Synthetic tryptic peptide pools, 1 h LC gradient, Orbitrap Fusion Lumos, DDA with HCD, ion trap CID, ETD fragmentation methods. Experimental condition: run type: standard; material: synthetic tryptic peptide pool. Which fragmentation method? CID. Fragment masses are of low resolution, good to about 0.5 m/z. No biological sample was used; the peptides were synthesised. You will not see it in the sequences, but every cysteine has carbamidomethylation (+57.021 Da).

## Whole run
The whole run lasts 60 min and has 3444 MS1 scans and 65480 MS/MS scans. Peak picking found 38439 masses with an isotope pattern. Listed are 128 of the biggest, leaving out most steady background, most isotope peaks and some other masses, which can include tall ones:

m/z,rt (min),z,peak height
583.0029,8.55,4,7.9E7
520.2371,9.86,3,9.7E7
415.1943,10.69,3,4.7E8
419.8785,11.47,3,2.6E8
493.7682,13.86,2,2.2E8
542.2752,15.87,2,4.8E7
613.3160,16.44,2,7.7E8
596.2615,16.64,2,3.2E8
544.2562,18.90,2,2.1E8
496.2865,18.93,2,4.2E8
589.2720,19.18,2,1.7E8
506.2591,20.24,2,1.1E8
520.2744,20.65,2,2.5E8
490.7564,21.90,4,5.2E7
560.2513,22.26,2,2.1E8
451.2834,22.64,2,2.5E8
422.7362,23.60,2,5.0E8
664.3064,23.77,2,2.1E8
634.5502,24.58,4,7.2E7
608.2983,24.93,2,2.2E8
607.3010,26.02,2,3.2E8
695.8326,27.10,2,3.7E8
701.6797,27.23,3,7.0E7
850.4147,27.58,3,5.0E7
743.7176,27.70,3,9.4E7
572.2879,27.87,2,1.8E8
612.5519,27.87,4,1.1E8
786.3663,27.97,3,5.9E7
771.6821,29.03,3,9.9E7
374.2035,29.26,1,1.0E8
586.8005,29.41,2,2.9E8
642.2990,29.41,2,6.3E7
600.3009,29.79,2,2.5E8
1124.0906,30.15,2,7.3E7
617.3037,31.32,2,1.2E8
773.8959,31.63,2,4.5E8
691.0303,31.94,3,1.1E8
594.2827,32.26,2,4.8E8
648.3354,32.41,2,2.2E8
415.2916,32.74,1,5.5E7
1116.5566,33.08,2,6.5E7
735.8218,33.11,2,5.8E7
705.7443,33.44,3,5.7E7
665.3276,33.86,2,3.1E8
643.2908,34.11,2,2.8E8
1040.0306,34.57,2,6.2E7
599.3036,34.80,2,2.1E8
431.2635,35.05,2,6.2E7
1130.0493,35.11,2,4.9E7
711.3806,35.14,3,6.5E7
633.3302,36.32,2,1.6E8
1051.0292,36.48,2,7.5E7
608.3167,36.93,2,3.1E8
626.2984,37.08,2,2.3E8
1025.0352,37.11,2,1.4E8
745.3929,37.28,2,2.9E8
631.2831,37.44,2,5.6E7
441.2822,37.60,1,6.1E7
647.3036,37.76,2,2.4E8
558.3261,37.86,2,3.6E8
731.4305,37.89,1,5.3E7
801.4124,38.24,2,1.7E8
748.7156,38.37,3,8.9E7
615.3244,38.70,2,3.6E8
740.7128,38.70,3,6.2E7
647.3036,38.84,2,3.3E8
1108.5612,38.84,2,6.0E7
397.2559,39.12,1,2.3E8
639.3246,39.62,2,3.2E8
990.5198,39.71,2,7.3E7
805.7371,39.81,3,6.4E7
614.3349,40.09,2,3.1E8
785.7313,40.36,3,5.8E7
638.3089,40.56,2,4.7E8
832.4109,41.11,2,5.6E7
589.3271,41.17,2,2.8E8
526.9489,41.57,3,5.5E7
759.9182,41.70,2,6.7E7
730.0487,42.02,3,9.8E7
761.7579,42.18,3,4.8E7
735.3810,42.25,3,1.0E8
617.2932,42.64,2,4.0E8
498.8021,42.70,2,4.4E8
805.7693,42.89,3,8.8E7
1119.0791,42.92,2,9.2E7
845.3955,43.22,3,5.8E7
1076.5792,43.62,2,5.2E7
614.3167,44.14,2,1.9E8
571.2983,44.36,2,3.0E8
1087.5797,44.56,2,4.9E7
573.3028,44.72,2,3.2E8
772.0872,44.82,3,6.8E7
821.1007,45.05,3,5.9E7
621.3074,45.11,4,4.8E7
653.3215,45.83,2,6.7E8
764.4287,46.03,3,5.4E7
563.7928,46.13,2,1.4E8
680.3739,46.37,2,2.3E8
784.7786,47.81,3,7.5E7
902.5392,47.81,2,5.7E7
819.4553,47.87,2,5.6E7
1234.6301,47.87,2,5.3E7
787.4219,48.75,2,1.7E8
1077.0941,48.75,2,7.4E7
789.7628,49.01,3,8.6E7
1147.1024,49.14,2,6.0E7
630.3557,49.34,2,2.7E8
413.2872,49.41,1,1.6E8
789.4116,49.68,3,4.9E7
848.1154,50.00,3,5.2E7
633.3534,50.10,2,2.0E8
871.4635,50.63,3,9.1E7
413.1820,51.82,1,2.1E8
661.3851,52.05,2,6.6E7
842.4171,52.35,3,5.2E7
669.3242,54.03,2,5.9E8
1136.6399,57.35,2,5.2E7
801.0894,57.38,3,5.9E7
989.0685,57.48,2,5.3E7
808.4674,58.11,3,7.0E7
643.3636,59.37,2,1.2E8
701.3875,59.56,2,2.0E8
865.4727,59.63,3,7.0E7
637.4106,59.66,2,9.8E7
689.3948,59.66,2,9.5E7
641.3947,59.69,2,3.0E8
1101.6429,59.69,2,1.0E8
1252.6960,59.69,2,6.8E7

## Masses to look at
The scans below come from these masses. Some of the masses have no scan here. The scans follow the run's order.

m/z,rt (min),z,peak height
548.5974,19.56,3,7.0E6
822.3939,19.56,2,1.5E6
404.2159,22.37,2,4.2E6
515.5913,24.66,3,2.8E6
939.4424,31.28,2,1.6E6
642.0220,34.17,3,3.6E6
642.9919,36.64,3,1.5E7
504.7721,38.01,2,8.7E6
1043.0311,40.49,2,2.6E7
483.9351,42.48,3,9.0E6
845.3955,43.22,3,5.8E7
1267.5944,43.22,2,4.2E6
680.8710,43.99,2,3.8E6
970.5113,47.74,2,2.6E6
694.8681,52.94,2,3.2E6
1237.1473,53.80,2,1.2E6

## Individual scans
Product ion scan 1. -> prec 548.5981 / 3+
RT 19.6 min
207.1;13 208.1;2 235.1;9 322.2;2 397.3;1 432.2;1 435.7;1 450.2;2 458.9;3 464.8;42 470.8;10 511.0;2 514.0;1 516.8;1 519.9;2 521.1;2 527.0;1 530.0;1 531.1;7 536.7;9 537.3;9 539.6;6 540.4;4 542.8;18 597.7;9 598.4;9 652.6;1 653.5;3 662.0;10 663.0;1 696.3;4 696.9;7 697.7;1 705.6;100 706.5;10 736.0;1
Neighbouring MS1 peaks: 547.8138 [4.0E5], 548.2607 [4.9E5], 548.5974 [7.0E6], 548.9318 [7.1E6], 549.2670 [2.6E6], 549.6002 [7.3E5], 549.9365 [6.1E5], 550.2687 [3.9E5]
Leading candidate: SFSQSSNLATHQTVH, 90%
Ion assignments:
y13++ 705.6
y13-H2O+++ 464.8
prec-H2O+++ 542.8
a2 207.1
y13+++ 470.8
y12++ 662.0
y11++ 597.7
b2 235.1
b5 537.3
y13-H2O++ 696.3
y14+++ 519.9

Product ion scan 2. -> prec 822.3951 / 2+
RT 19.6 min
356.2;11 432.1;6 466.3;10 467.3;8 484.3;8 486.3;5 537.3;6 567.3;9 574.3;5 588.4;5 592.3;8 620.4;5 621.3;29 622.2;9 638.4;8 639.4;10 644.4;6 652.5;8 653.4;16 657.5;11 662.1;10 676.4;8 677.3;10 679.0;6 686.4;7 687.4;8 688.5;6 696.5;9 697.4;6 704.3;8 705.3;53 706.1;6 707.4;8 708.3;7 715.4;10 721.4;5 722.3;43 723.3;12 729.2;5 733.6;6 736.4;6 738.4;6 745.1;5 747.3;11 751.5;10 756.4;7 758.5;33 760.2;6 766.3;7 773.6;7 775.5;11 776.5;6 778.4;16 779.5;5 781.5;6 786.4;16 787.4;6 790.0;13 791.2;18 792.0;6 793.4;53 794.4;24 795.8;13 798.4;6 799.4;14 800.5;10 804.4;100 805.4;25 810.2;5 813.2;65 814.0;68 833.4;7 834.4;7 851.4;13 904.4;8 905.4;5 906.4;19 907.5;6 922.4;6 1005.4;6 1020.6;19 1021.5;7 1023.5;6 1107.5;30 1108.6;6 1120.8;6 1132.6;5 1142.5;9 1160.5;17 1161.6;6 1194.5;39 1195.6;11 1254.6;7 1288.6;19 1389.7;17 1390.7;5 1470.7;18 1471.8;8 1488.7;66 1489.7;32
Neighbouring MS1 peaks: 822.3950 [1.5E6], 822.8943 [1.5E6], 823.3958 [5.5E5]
Leading candidate: SFSQSSNLATHQTVH, 99%
Ion assignments:
b14 1488.7
prec-H2O++ 813.2
y7 793.4
y13++ or y6-NH3 705.3
y6 722.3
y11 1194.5
b14 M+1 1489.7
y10 1107.5
y5 621.3
y7 M+1 794.4
y9 1020.6
y8 906.4
b12 1288.6
b14-H2O 1470.7
b11 1160.5
b13 1389.7
b8 851.4
y6 M+1 723.3
y11 M+1 1195.6
y3 356.2
y12++ 662.1
y4-H2O 466.3
y13-H2O++ 696.5
y5 M+1 622.2
b11-H2O 1142.5
b14-H2O M+1 1471.8
y6-H2O 704.3
b9-H2O 904.4
y4 484.3
y9 M+1 1021.5
b8-NH3 834.4
b8-H2O 833.4
b7 738.4
b5 537.3
b4-H2O 432.1
b11 M+1 1161.6
y10 M+1 1108.6
b10 1023.5
y8 M+1 907.5
b9 922.4
b10-H2O 1005.4
b13 M+1 1390.7

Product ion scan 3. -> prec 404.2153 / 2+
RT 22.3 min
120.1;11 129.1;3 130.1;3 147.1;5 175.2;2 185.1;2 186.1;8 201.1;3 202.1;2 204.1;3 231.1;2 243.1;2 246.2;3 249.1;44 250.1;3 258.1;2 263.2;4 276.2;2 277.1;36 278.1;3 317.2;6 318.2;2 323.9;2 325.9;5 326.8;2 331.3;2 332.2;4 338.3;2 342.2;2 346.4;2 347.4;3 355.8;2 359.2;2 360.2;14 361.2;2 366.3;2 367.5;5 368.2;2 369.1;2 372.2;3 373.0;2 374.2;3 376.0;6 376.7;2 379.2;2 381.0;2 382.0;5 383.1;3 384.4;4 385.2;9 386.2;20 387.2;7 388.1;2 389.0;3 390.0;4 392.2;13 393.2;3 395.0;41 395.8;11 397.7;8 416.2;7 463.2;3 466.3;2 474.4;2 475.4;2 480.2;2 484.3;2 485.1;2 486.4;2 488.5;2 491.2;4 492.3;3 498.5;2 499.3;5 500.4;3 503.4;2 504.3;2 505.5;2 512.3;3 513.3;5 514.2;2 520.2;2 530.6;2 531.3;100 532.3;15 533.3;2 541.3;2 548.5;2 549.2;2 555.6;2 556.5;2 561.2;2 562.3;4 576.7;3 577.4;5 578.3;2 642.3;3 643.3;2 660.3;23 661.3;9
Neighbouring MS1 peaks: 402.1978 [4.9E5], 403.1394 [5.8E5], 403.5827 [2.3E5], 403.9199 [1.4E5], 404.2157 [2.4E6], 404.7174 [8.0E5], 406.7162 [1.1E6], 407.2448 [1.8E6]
Leading candidate: FEDVAVK, 99%
Ion assignments:
y5 531.3
a2 249.1
prec-H2O++ 395.0
b2 277.1
y6 660.3
y5 M+1 532.3
b3 392.2
y4 416.2
y3 317.2
y1 147.1
y5-H2O 513.3
b4 491.2
b5 562.3
y2 246.2
y6-H2O 642.3
b3 M+1 393.2
b3-H2O 374.2

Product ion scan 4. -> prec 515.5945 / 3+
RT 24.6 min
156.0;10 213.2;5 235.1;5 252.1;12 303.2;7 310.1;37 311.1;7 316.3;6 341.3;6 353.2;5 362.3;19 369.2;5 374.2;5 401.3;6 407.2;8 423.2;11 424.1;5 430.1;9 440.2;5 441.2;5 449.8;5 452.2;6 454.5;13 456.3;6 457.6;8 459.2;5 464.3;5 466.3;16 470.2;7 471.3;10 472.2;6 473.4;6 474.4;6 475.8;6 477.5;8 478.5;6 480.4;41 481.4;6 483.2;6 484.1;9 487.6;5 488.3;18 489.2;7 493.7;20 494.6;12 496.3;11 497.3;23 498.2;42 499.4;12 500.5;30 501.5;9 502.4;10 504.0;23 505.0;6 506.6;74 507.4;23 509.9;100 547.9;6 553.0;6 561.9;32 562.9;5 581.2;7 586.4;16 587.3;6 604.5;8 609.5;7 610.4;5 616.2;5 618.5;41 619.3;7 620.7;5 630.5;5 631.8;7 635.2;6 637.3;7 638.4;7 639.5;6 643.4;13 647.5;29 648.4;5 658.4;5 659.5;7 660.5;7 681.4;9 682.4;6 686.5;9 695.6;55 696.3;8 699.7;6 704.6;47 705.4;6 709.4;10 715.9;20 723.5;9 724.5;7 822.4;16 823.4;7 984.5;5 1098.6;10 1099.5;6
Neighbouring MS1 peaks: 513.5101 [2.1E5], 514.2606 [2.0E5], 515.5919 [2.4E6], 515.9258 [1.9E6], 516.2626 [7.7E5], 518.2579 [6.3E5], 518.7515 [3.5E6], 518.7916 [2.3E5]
Leading candidate: HNTVEQLHYIPGH, 99%
Ion assignments:
prec-H2O+++ 509.9
b12++ 695.6
y12++ 704.6
b10++ 618.5
b8++ 480.4
y3 310.1
b9++ 561.9
y11++ 647.5
y6++ 362.3
b7 822.4
y5 586.4
b2 252.1
y4 423.2
y1 156.0
b6 709.4
b8-H2O++ 471.3
y6 723.5
b12-H2O++ 686.5
b7 M+1 823.4
b5 581.2
y5 M+1 587.3
b4 452.2
y2 213.2
b3 353.2

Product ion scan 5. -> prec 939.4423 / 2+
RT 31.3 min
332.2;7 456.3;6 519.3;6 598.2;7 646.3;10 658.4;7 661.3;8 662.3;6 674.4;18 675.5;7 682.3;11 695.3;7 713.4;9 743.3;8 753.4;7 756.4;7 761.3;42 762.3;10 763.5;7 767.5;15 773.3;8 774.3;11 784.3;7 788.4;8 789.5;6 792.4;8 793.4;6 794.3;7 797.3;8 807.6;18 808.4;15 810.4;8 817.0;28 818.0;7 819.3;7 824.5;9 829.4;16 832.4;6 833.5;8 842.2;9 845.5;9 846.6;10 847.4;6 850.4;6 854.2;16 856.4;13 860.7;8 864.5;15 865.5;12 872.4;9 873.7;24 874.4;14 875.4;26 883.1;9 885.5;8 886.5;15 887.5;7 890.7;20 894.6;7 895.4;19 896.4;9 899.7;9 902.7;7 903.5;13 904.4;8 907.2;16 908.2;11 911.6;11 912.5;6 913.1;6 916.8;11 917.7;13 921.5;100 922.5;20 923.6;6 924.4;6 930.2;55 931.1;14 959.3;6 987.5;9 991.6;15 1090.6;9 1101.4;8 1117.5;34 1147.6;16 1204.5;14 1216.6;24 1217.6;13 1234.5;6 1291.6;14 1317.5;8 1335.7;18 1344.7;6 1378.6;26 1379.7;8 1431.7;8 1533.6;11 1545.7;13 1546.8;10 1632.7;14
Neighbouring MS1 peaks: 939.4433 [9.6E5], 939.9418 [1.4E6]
Leading candidate: YGPEKVSPENDTSEVNL, 99%
Ion assignments:
prec-H2O++ 930.2
b7 761.3
y10 1117.5
b11 1216.6
b6 674.4
y15++ 829.4
b14++ 767.5
y11 1204.5
y8-NH3 or b16++ 874.4
b15 1632.7
b11 M+1 1217.6
b14 1533.6
a6 646.3
b7 M+1 762.3
b9 987.5
b7-H2O 743.3
b12 1317.5
b10 1101.4
y13 1431.7
b6 M+1 675.5
y4-H2O 456.3

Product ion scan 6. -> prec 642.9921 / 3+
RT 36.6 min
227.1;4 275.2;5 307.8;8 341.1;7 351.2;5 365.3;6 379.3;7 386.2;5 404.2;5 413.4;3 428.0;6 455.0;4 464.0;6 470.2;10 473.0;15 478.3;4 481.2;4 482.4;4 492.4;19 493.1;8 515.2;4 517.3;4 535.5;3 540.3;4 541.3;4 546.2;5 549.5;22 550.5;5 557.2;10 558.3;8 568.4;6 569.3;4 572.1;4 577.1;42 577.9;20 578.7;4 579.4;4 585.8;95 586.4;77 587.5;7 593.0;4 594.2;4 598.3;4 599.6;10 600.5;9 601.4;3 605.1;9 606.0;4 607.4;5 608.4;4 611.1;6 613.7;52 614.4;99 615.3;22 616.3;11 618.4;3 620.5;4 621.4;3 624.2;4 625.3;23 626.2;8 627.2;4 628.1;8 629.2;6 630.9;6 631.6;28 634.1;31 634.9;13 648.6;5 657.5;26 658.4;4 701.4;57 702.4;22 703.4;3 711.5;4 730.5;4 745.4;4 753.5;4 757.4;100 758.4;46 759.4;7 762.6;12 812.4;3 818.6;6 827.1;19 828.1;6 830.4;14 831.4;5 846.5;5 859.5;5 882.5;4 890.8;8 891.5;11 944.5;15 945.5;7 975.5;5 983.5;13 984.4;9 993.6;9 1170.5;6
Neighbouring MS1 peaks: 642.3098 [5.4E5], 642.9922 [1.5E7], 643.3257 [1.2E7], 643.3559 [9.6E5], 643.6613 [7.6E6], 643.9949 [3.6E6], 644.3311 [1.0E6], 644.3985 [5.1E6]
Leading candidate: PVHFYIPENESPLEQK, 99%
Ion assignments:
b6 757.4
y5 614.4
y10++ 585.8
y6 701.4
b10++ 613.7
b6 M+1 758.4
b11++ 657.5
y5 M+1 615.3
b9++ 549.5
y6 M+1 702.4
b8++ 492.4
b14++ 827.1
y8 944.5
y8++ 473.0
y7 830.4
b8 983.5
b13++ 762.6
b8 M+1 984.4
y5++ 307.8
y8 M+1 945.5
y10 1170.5
y2 275.2
y7 M+1 831.4
y3 404.2
y3-H2O 386.2
b4 481.2
y4 517.3
y7-H2O 812.4

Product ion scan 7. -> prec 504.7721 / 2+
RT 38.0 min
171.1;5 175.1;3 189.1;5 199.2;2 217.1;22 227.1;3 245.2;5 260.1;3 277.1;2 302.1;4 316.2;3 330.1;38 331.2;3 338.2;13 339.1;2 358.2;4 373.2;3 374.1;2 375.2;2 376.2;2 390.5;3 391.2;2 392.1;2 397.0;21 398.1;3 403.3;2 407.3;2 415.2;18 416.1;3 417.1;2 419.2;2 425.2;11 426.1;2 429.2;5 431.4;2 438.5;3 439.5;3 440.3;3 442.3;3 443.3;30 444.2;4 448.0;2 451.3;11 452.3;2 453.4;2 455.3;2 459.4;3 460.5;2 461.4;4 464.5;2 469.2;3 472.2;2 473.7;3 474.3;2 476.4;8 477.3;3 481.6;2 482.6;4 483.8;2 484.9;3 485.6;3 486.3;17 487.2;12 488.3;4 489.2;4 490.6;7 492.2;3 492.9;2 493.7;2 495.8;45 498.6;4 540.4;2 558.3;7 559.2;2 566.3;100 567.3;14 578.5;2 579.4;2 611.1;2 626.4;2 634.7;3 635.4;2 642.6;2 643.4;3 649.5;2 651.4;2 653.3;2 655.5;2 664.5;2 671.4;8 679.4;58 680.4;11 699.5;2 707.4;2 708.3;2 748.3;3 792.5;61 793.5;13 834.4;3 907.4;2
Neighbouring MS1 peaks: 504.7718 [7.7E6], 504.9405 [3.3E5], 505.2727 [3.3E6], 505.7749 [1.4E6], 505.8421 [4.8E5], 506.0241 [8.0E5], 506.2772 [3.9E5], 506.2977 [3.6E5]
Leading candidate: TDLIDIYR, 99%
Ion assignments:
y4 566.3
y6 792.5
y5 679.4
prec-H2O++ 495.8
b3 330.1
b4 443.3
b2 217.1
y6++ 397.0
a4 415.2
y4 M+1 567.3
y2 338.2
y6 M+1 793.5
y3 451.3
y5 M+1 680.4
b4-H2O 425.2
b6 671.4
b5 558.3
a2 189.1
a3 302.1
b4 M+1 444.2
b7 834.4
y1 175.1
b5-H2O 540.4
y3 M+1 452.3
b6-H2O 653.3
b2-H2O 199.2
b4-H2O M+1 426.1
b5 M+1 559.2

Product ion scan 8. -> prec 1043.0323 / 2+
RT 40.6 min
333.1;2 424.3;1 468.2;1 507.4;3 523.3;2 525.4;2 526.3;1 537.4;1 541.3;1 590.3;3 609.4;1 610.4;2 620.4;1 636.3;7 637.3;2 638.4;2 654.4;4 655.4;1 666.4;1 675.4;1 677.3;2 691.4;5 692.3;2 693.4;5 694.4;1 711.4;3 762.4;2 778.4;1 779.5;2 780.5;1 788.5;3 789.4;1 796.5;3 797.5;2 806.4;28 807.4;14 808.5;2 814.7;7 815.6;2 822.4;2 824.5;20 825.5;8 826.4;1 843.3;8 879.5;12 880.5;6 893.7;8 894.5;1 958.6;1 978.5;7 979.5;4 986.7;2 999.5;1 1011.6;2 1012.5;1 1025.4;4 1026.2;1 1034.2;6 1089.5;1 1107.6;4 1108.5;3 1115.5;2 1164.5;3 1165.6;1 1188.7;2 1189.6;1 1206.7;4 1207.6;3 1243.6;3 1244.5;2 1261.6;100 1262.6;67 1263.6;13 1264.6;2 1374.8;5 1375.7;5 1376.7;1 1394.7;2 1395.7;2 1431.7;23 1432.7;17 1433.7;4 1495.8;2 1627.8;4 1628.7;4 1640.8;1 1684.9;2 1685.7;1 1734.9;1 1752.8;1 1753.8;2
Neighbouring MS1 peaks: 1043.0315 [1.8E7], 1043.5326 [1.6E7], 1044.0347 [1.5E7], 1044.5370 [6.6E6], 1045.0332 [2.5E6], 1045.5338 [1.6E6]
Leading candidate: IGETGPVGLPGEVGMTGSIGEK, 99%
Ion assignments:
y13 1261.6
y13 M+1 1262.6
b9-H2O 806.4
y15 1431.7
b9 824.5
y15 M+1 1432.7
b9-H2O M+1 807.4
y9 879.5
b9 M+1 825.5
y19++ 893.7
y17++ 814.7
b7-H2O 636.3
prec-H2O++ 1034.2
y9 M+1 880.5
y14 1374.8
y14 M+1 1375.7
y7 691.4
b8-H2O 693.4
b13 1206.7
y17 M+1 1628.7
y17 1627.8
b7 654.4
y6 590.3
b8 711.4
y13-H2O 1243.6
y12 1164.5
a9 796.5
b13 M+1 1207.6
b15 1394.7
y21++ 986.7
y7 M+1 692.3
b7-H2O M+1 637.3
b15 M+1 1395.7
b8-H2O M+1 694.4
y12 M+1 1165.6
b7 M+1 655.4

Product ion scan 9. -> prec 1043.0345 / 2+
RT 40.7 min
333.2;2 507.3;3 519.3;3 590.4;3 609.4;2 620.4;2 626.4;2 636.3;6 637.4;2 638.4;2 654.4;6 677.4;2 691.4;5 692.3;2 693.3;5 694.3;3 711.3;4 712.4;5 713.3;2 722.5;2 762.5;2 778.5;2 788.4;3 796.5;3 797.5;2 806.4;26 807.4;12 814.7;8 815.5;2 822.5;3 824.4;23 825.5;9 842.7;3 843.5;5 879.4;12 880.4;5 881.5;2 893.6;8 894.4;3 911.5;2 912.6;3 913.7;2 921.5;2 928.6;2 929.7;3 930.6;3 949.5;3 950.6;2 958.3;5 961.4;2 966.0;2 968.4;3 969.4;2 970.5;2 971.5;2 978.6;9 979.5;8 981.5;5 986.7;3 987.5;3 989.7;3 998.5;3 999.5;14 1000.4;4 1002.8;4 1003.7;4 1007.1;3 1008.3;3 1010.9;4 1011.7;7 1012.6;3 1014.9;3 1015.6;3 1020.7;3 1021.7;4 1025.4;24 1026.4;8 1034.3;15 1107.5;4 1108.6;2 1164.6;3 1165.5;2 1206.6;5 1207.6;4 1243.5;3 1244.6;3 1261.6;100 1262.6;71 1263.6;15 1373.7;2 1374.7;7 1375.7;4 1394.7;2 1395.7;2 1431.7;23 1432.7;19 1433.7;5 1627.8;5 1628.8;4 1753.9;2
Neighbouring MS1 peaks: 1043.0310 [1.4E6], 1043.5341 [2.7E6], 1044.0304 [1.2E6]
Same precursor as scan 8 and at about the same time. The peaks in common include that scan's y7, y9, y12, y13, y14, y15, y17 and y17++.
Leading candidate: IGETGPVGLPGEVGMTGSIGEK, 99%
Ion assignments:
y13 1261.6
y13 M+1 1262.6
b9-H2O 806.4
b9 824.4
y15 1431.7
y15 M+1 1432.7
prec-H2O++ 1034.3
b9-H2O M+1 807.4
y9 879.4
b9 M+1 825.5
b11 or y10 978.6
y19++ or a10 893.6
y17++ 814.7
y14 1374.7
b7-H2O 636.3
b7 654.4
y9 M+1 880.4
b13 1206.6
b8-H2O 693.3
y17 1627.8
y7 691.4
y14 M+1 1375.7
b8 711.3
y17 M+1 1628.8
b13 M+1 1207.6
y12 1164.6
a9 796.5
y6 590.4
y13-H2O 1243.5
y8 822.5
a7 626.4
b10 921.5
y3 333.2
y7 M+1 692.3
b15 1394.7
y12 M+1 1165.5

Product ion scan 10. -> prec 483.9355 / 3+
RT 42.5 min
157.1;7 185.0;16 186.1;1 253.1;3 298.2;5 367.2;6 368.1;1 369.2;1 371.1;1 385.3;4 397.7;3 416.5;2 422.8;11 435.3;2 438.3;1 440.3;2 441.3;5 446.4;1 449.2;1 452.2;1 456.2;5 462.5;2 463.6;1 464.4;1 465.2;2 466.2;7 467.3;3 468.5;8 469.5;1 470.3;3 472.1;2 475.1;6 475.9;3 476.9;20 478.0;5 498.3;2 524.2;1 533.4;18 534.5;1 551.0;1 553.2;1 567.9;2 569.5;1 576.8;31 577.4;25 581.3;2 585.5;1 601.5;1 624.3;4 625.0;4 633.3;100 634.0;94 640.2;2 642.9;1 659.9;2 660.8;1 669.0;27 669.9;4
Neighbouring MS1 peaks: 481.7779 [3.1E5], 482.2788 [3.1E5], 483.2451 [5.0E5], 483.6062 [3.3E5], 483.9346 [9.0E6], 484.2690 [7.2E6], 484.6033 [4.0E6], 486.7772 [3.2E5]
Leading candidate: LALSIASGLAHLHM[Oxidation], 99%
Ion assignments:
y12++ 633.3
y11++ 576.8
y13++ 669.0
y9++ 476.9
y10++ 533.4
b2 185.0
y12+++ 422.8
a2 157.1
b4-H2O 367.2
y8++ 441.3
b3 298.2
y5 624.3
b4 385.3
y7++ 397.7
b4-H2O M+1 368.1

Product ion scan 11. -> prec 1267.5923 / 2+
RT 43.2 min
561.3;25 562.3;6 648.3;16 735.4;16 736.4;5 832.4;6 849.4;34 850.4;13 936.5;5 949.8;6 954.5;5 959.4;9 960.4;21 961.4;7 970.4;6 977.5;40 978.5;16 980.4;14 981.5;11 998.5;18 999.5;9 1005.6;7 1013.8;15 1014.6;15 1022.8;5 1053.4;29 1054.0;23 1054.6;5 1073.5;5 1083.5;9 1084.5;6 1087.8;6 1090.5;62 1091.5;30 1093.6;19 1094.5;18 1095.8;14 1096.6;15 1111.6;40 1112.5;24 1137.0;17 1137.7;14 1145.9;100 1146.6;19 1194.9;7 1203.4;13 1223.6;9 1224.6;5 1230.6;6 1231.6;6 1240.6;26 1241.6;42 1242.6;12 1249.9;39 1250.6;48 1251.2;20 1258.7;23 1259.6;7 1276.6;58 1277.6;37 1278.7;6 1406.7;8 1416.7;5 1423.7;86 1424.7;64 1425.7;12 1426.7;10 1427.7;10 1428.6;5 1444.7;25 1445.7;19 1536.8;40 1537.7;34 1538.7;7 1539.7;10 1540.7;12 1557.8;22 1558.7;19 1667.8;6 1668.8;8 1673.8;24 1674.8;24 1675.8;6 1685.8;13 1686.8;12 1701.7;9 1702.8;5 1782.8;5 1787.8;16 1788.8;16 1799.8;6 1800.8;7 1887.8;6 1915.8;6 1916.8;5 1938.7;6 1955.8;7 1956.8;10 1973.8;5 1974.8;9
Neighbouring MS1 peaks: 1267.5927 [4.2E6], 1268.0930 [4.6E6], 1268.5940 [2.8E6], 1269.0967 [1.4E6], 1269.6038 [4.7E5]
Leading candidate: EDVFQQNHLFWLQNSSPSSDR, 99%
Ion assignments:
y19++ 1145.9
y12 1423.7
y12 M+1 1424.7
y10 1090.5
y11 1276.6
b10-NH3 1241.6
b9 1111.6
y13 1536.8
y9 977.5
y11 M+1 1277.6
y13 M+1 1537.7
y8 849.4
y10 M+1 1091.5
b10-H2O 1240.6
y5 561.3
b11 1444.7
y14 1673.8
y14 M+1 1674.8
b9 M+1 1112.5
b12 1557.8
y9-NH3 960.4
b12 M+1 1558.7
b9-H2O 1093.6
b11 M+1 1445.7
b8 998.5
y7 735.4
y15 1787.8
y9 M+1 978.5
y15 M+1 1788.8
y6 648.3
b8-H2O 980.4
b13 1685.8
y8 M+1 850.4
b13 M+1 1686.8
b12-NH3 1540.7
b10-NH3 M+1 1242.6
b12-H2O 1539.7
b11-NH3 1427.7
b8 M+1 999.5
y9-H2O 959.4
a9 1083.5
b13-NH3 1668.8
y12-NH3 1406.7
y9-NH3 M+1 961.4
b14 M+1 1800.8
b14 1799.8
y16 1915.8
y5 M+1 562.3
a8 970.4
a10 1230.6
b13-H2O 1667.8
y8-NH3 832.4
y7 M+1 736.4
y17++ 1022.8
y10-NH3 1073.5
b11-NH3 M+1 1428.6
a11 1416.7
y16 M+1 1916.8
b14-NH3 1782.8

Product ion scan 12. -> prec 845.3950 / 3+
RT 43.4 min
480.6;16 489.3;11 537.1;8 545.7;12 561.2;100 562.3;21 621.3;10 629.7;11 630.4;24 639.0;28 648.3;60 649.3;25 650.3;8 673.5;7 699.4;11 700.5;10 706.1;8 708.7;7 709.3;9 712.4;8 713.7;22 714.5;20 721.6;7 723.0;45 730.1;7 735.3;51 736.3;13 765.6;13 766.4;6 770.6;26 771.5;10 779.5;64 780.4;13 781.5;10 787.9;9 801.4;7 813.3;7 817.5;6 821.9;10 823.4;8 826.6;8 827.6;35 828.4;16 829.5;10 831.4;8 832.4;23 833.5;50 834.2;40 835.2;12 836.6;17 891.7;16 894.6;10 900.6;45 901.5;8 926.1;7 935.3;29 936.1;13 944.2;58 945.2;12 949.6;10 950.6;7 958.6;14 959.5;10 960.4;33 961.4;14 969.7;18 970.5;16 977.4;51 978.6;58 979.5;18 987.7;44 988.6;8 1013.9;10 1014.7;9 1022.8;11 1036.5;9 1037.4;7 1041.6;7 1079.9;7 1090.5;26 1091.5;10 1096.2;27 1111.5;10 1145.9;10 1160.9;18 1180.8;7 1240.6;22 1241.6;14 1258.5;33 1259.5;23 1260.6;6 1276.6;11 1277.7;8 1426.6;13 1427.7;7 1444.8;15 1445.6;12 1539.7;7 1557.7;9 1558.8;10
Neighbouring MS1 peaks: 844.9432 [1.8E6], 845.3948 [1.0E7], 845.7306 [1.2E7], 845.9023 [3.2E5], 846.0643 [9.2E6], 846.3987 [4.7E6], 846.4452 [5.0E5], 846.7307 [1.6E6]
Same neutral mass as scan 11, at another charge and at about the same time. Shared peaks include that scan's y5, y6, y7, y9, y10, y11, y17++ and y19++.
Leading candidate: EDVFQQNHLFWLQNSSPSSDR, 99%
Ion assignments:
y5 561.2
b12++ 779.5
y6 648.3
b16-H2O++ 978.6
b15++ 944.2
y9 977.4
y7 735.3
b11++ 723.0
b14++ 900.6
b16++ 987.7
b10 1258.5
y11++ 639.0
y18++ 1096.2
y10 1090.5
y6 M+1 649.3
b10 M+1 1259.5
y8-NH3 832.4
y5 M+1 562.3
b11 1444.8
y16++ 958.6
y7 M+1 736.3
b11-H2O 1426.6
y10++ 545.7
b11 M+1 1445.6
y17++ 1022.8
y9++ 489.3
b10++ or y11-H2O++ 629.7
y11 1276.6
y10 M+1 1091.5
b12 M+1 1558.8
y19++ 1145.9
y15++ 894.6
b9 1111.5
b12 1557.7
y8-H2O 831.4
y11 M+1 1277.7
y12++ 712.4
b12-H2O 1539.7
b11-H2O M+1 1427.7

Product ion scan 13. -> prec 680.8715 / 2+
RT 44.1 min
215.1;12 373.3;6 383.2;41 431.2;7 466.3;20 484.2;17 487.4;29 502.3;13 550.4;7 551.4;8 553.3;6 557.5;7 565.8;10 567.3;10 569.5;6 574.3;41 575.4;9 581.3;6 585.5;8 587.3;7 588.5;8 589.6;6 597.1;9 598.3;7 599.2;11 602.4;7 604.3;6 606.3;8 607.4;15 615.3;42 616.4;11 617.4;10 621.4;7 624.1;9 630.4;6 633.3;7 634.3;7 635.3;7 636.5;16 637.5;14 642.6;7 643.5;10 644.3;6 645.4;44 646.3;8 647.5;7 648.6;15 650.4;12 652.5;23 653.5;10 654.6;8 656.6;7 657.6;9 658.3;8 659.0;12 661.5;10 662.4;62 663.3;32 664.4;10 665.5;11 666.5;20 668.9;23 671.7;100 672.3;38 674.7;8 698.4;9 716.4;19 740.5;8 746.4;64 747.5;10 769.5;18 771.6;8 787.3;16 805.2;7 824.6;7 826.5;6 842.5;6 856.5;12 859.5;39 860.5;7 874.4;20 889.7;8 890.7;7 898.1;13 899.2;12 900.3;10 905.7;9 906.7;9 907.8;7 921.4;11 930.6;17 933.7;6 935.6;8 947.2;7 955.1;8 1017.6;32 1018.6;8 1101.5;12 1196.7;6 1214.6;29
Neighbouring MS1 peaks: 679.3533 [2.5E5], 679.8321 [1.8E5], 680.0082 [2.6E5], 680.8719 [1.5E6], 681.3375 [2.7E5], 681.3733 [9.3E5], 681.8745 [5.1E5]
Leading candidate: DDISALTASNLLK, 99%
Ion assignments:
prec-H2O++ 671.7
y7 746.4
y6 645.4
b6 615.3
y5 574.3
y8 859.5
y10 1017.6
y4 487.4
b12 1214.6
b9 874.4
b7 716.4
b8-H2O 769.5
y9 930.6
b5-H2O 484.2
b8 787.3
b5 502.3
b11 1101.5
b6 M+1 616.4
y11++ 565.8
y7 M+1 747.5
b7-H2O 698.4
y5 M+1 575.4
y6 M+1 646.3
y10 M+1 1018.6
a6 587.3
b4 431.2
y8 M+1 860.5
b12-H2O 1196.7
y3 373.3
y8-NH3 842.5

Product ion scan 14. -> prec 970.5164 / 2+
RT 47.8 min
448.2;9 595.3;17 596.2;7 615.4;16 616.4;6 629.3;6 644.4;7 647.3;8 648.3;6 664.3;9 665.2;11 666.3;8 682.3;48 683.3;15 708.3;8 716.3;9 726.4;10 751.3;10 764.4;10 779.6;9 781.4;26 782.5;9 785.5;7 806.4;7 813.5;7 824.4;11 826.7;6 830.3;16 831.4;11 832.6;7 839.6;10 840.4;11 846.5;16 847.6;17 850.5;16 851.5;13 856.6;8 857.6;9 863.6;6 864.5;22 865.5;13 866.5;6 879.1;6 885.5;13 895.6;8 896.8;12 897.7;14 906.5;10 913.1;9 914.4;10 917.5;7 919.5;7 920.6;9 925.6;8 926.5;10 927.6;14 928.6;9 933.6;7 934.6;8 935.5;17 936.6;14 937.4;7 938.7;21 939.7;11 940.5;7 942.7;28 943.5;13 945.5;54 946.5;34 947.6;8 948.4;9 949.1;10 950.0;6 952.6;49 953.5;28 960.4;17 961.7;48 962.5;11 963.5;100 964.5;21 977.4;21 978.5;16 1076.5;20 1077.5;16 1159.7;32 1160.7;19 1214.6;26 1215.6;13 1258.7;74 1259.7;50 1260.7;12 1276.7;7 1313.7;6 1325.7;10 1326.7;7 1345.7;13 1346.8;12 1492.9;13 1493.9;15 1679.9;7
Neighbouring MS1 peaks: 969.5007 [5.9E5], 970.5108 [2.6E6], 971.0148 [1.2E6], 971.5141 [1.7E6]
Leading candidate: IALTHGASLVPVVSFGENE, 90%
Ion assignments:
b10 963.5
b13 1258.7
b10-H2O 945.5
b13 M+1 1259.7
y6 682.3
prec-H2O++ 961.7
b10-H2O M+1 946.5
b12 1159.7
y7 781.4
b9 864.5
y9 977.4
b10 M+1 964.5
y10 1076.5
b12 M+1 1160.7
y5 595.3
y9-NH3 960.4
y10 M+1 1077.5
b9-H2O 846.5
y9 M+1 978.5
b15 M+1 1493.9
y6 M+1 683.3
b15 1492.9
b9 M+1 865.5
b14 1345.7
b14 M+1 1346.8
y6-NH3 665.2
b8 751.3
y7 M+1 782.5
b7 664.3
y4 448.2
y5 M+1 596.2
y12 1276.7

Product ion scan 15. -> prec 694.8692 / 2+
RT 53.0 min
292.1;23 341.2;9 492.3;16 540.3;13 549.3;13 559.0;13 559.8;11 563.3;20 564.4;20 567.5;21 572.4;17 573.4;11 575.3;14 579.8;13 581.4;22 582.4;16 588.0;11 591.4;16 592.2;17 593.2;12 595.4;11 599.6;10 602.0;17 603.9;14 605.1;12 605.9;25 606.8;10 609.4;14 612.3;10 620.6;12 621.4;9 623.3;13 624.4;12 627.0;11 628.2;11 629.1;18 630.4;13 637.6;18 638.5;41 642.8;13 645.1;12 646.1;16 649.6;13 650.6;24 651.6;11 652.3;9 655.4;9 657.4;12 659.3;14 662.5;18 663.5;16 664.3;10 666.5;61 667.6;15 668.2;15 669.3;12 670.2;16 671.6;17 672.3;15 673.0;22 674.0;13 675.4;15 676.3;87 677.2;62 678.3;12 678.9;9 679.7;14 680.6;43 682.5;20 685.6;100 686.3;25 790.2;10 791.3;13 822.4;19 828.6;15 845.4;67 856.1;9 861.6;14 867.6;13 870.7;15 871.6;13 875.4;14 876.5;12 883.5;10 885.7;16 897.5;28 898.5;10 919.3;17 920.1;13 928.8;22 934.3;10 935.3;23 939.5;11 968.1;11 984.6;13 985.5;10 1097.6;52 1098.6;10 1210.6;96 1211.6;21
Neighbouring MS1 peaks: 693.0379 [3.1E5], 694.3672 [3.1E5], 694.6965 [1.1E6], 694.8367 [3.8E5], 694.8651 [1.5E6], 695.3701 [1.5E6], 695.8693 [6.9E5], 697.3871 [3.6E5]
Leading candidate: IPTAALGCISLLC, 99%
Ion assignments:
prec-H2O++ 685.6
b12 1210.6
b11 1097.6
b9 897.5
y2 292.1
b12 M+1 1211.6
y7 822.4
y4 492.3
b6-H2O 549.3
b10 984.6
b11 M+1 1098.6
b9 M+1 898.5
b10 M+1 985.5

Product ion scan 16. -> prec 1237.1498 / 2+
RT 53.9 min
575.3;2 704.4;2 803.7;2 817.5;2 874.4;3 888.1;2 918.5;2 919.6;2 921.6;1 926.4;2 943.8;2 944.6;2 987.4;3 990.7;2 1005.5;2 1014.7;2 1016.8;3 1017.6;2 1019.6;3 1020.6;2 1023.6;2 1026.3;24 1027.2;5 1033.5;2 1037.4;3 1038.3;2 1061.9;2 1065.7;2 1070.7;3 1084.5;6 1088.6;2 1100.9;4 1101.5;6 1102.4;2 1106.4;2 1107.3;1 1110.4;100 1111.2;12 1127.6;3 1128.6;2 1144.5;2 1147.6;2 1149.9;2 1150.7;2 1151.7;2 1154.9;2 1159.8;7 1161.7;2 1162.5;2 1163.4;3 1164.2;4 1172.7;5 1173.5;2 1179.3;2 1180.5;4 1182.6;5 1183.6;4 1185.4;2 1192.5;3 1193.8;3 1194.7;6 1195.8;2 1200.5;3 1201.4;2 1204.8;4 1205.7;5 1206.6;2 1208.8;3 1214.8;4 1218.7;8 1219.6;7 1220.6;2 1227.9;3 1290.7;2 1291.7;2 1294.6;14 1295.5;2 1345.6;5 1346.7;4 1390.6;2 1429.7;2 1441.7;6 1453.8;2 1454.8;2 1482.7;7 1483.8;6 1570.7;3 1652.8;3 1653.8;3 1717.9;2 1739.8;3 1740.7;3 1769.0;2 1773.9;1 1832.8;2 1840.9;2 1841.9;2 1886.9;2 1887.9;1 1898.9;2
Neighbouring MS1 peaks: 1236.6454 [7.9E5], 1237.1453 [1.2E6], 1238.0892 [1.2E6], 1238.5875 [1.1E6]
Leading candidate: GPVPAPLTSGLHYYTTLEELWK picked at isotope +1, 99%
Ion assignments:
y19++ 1110.4
y17++ 1026.3
y20++ 1159.8
y11 1482.7
y11 M+1 1483.8
y9 1182.6
y10 1345.6
y9 M+1 1183.6
y10 M+1 1346.7
y14 1739.8
b12 1127.6
y13 1652.8
y13 M+1 1653.8
y14 M+1 1740.7
y8 1019.6
b13 1290.7
y7 918.5
y15 M+1 1841.9
y5 704.4
y15 1840.9
b13 M+1 1291.7
y8 M+1 1020.6
b12 M+1 1128.6
y7 M+1 919.6

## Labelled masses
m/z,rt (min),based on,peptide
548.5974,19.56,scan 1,SFSQSSNLATHQTVH
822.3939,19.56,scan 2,SFSQSSNLATHQTVH
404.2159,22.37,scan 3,FEDVAVK
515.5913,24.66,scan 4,HNTVEQLHYIPGH
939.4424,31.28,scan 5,YGPEKVSPENDTSEVNL
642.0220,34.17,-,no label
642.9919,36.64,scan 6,PVHFYIPENESPLEQK
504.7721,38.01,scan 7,TDLIDIYR
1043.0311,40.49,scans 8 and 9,IGETGPVGLPGEVGMTGSIGEK
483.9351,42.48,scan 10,LALSIASGLAHLHM[Oxidation]
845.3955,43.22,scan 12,EDVFQQNHLFWLQNSSPSSDR
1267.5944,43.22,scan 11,EDVFQQNHLFWLQNSSPSSDR
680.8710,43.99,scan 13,DDISALTASNLLK
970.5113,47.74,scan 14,IALTHGASLVPVVSFGENE
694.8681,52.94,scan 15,IPTAALGCISLLC
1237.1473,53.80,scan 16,GPVPAPLTSGLHYYTTLEELWK picked at isotope +1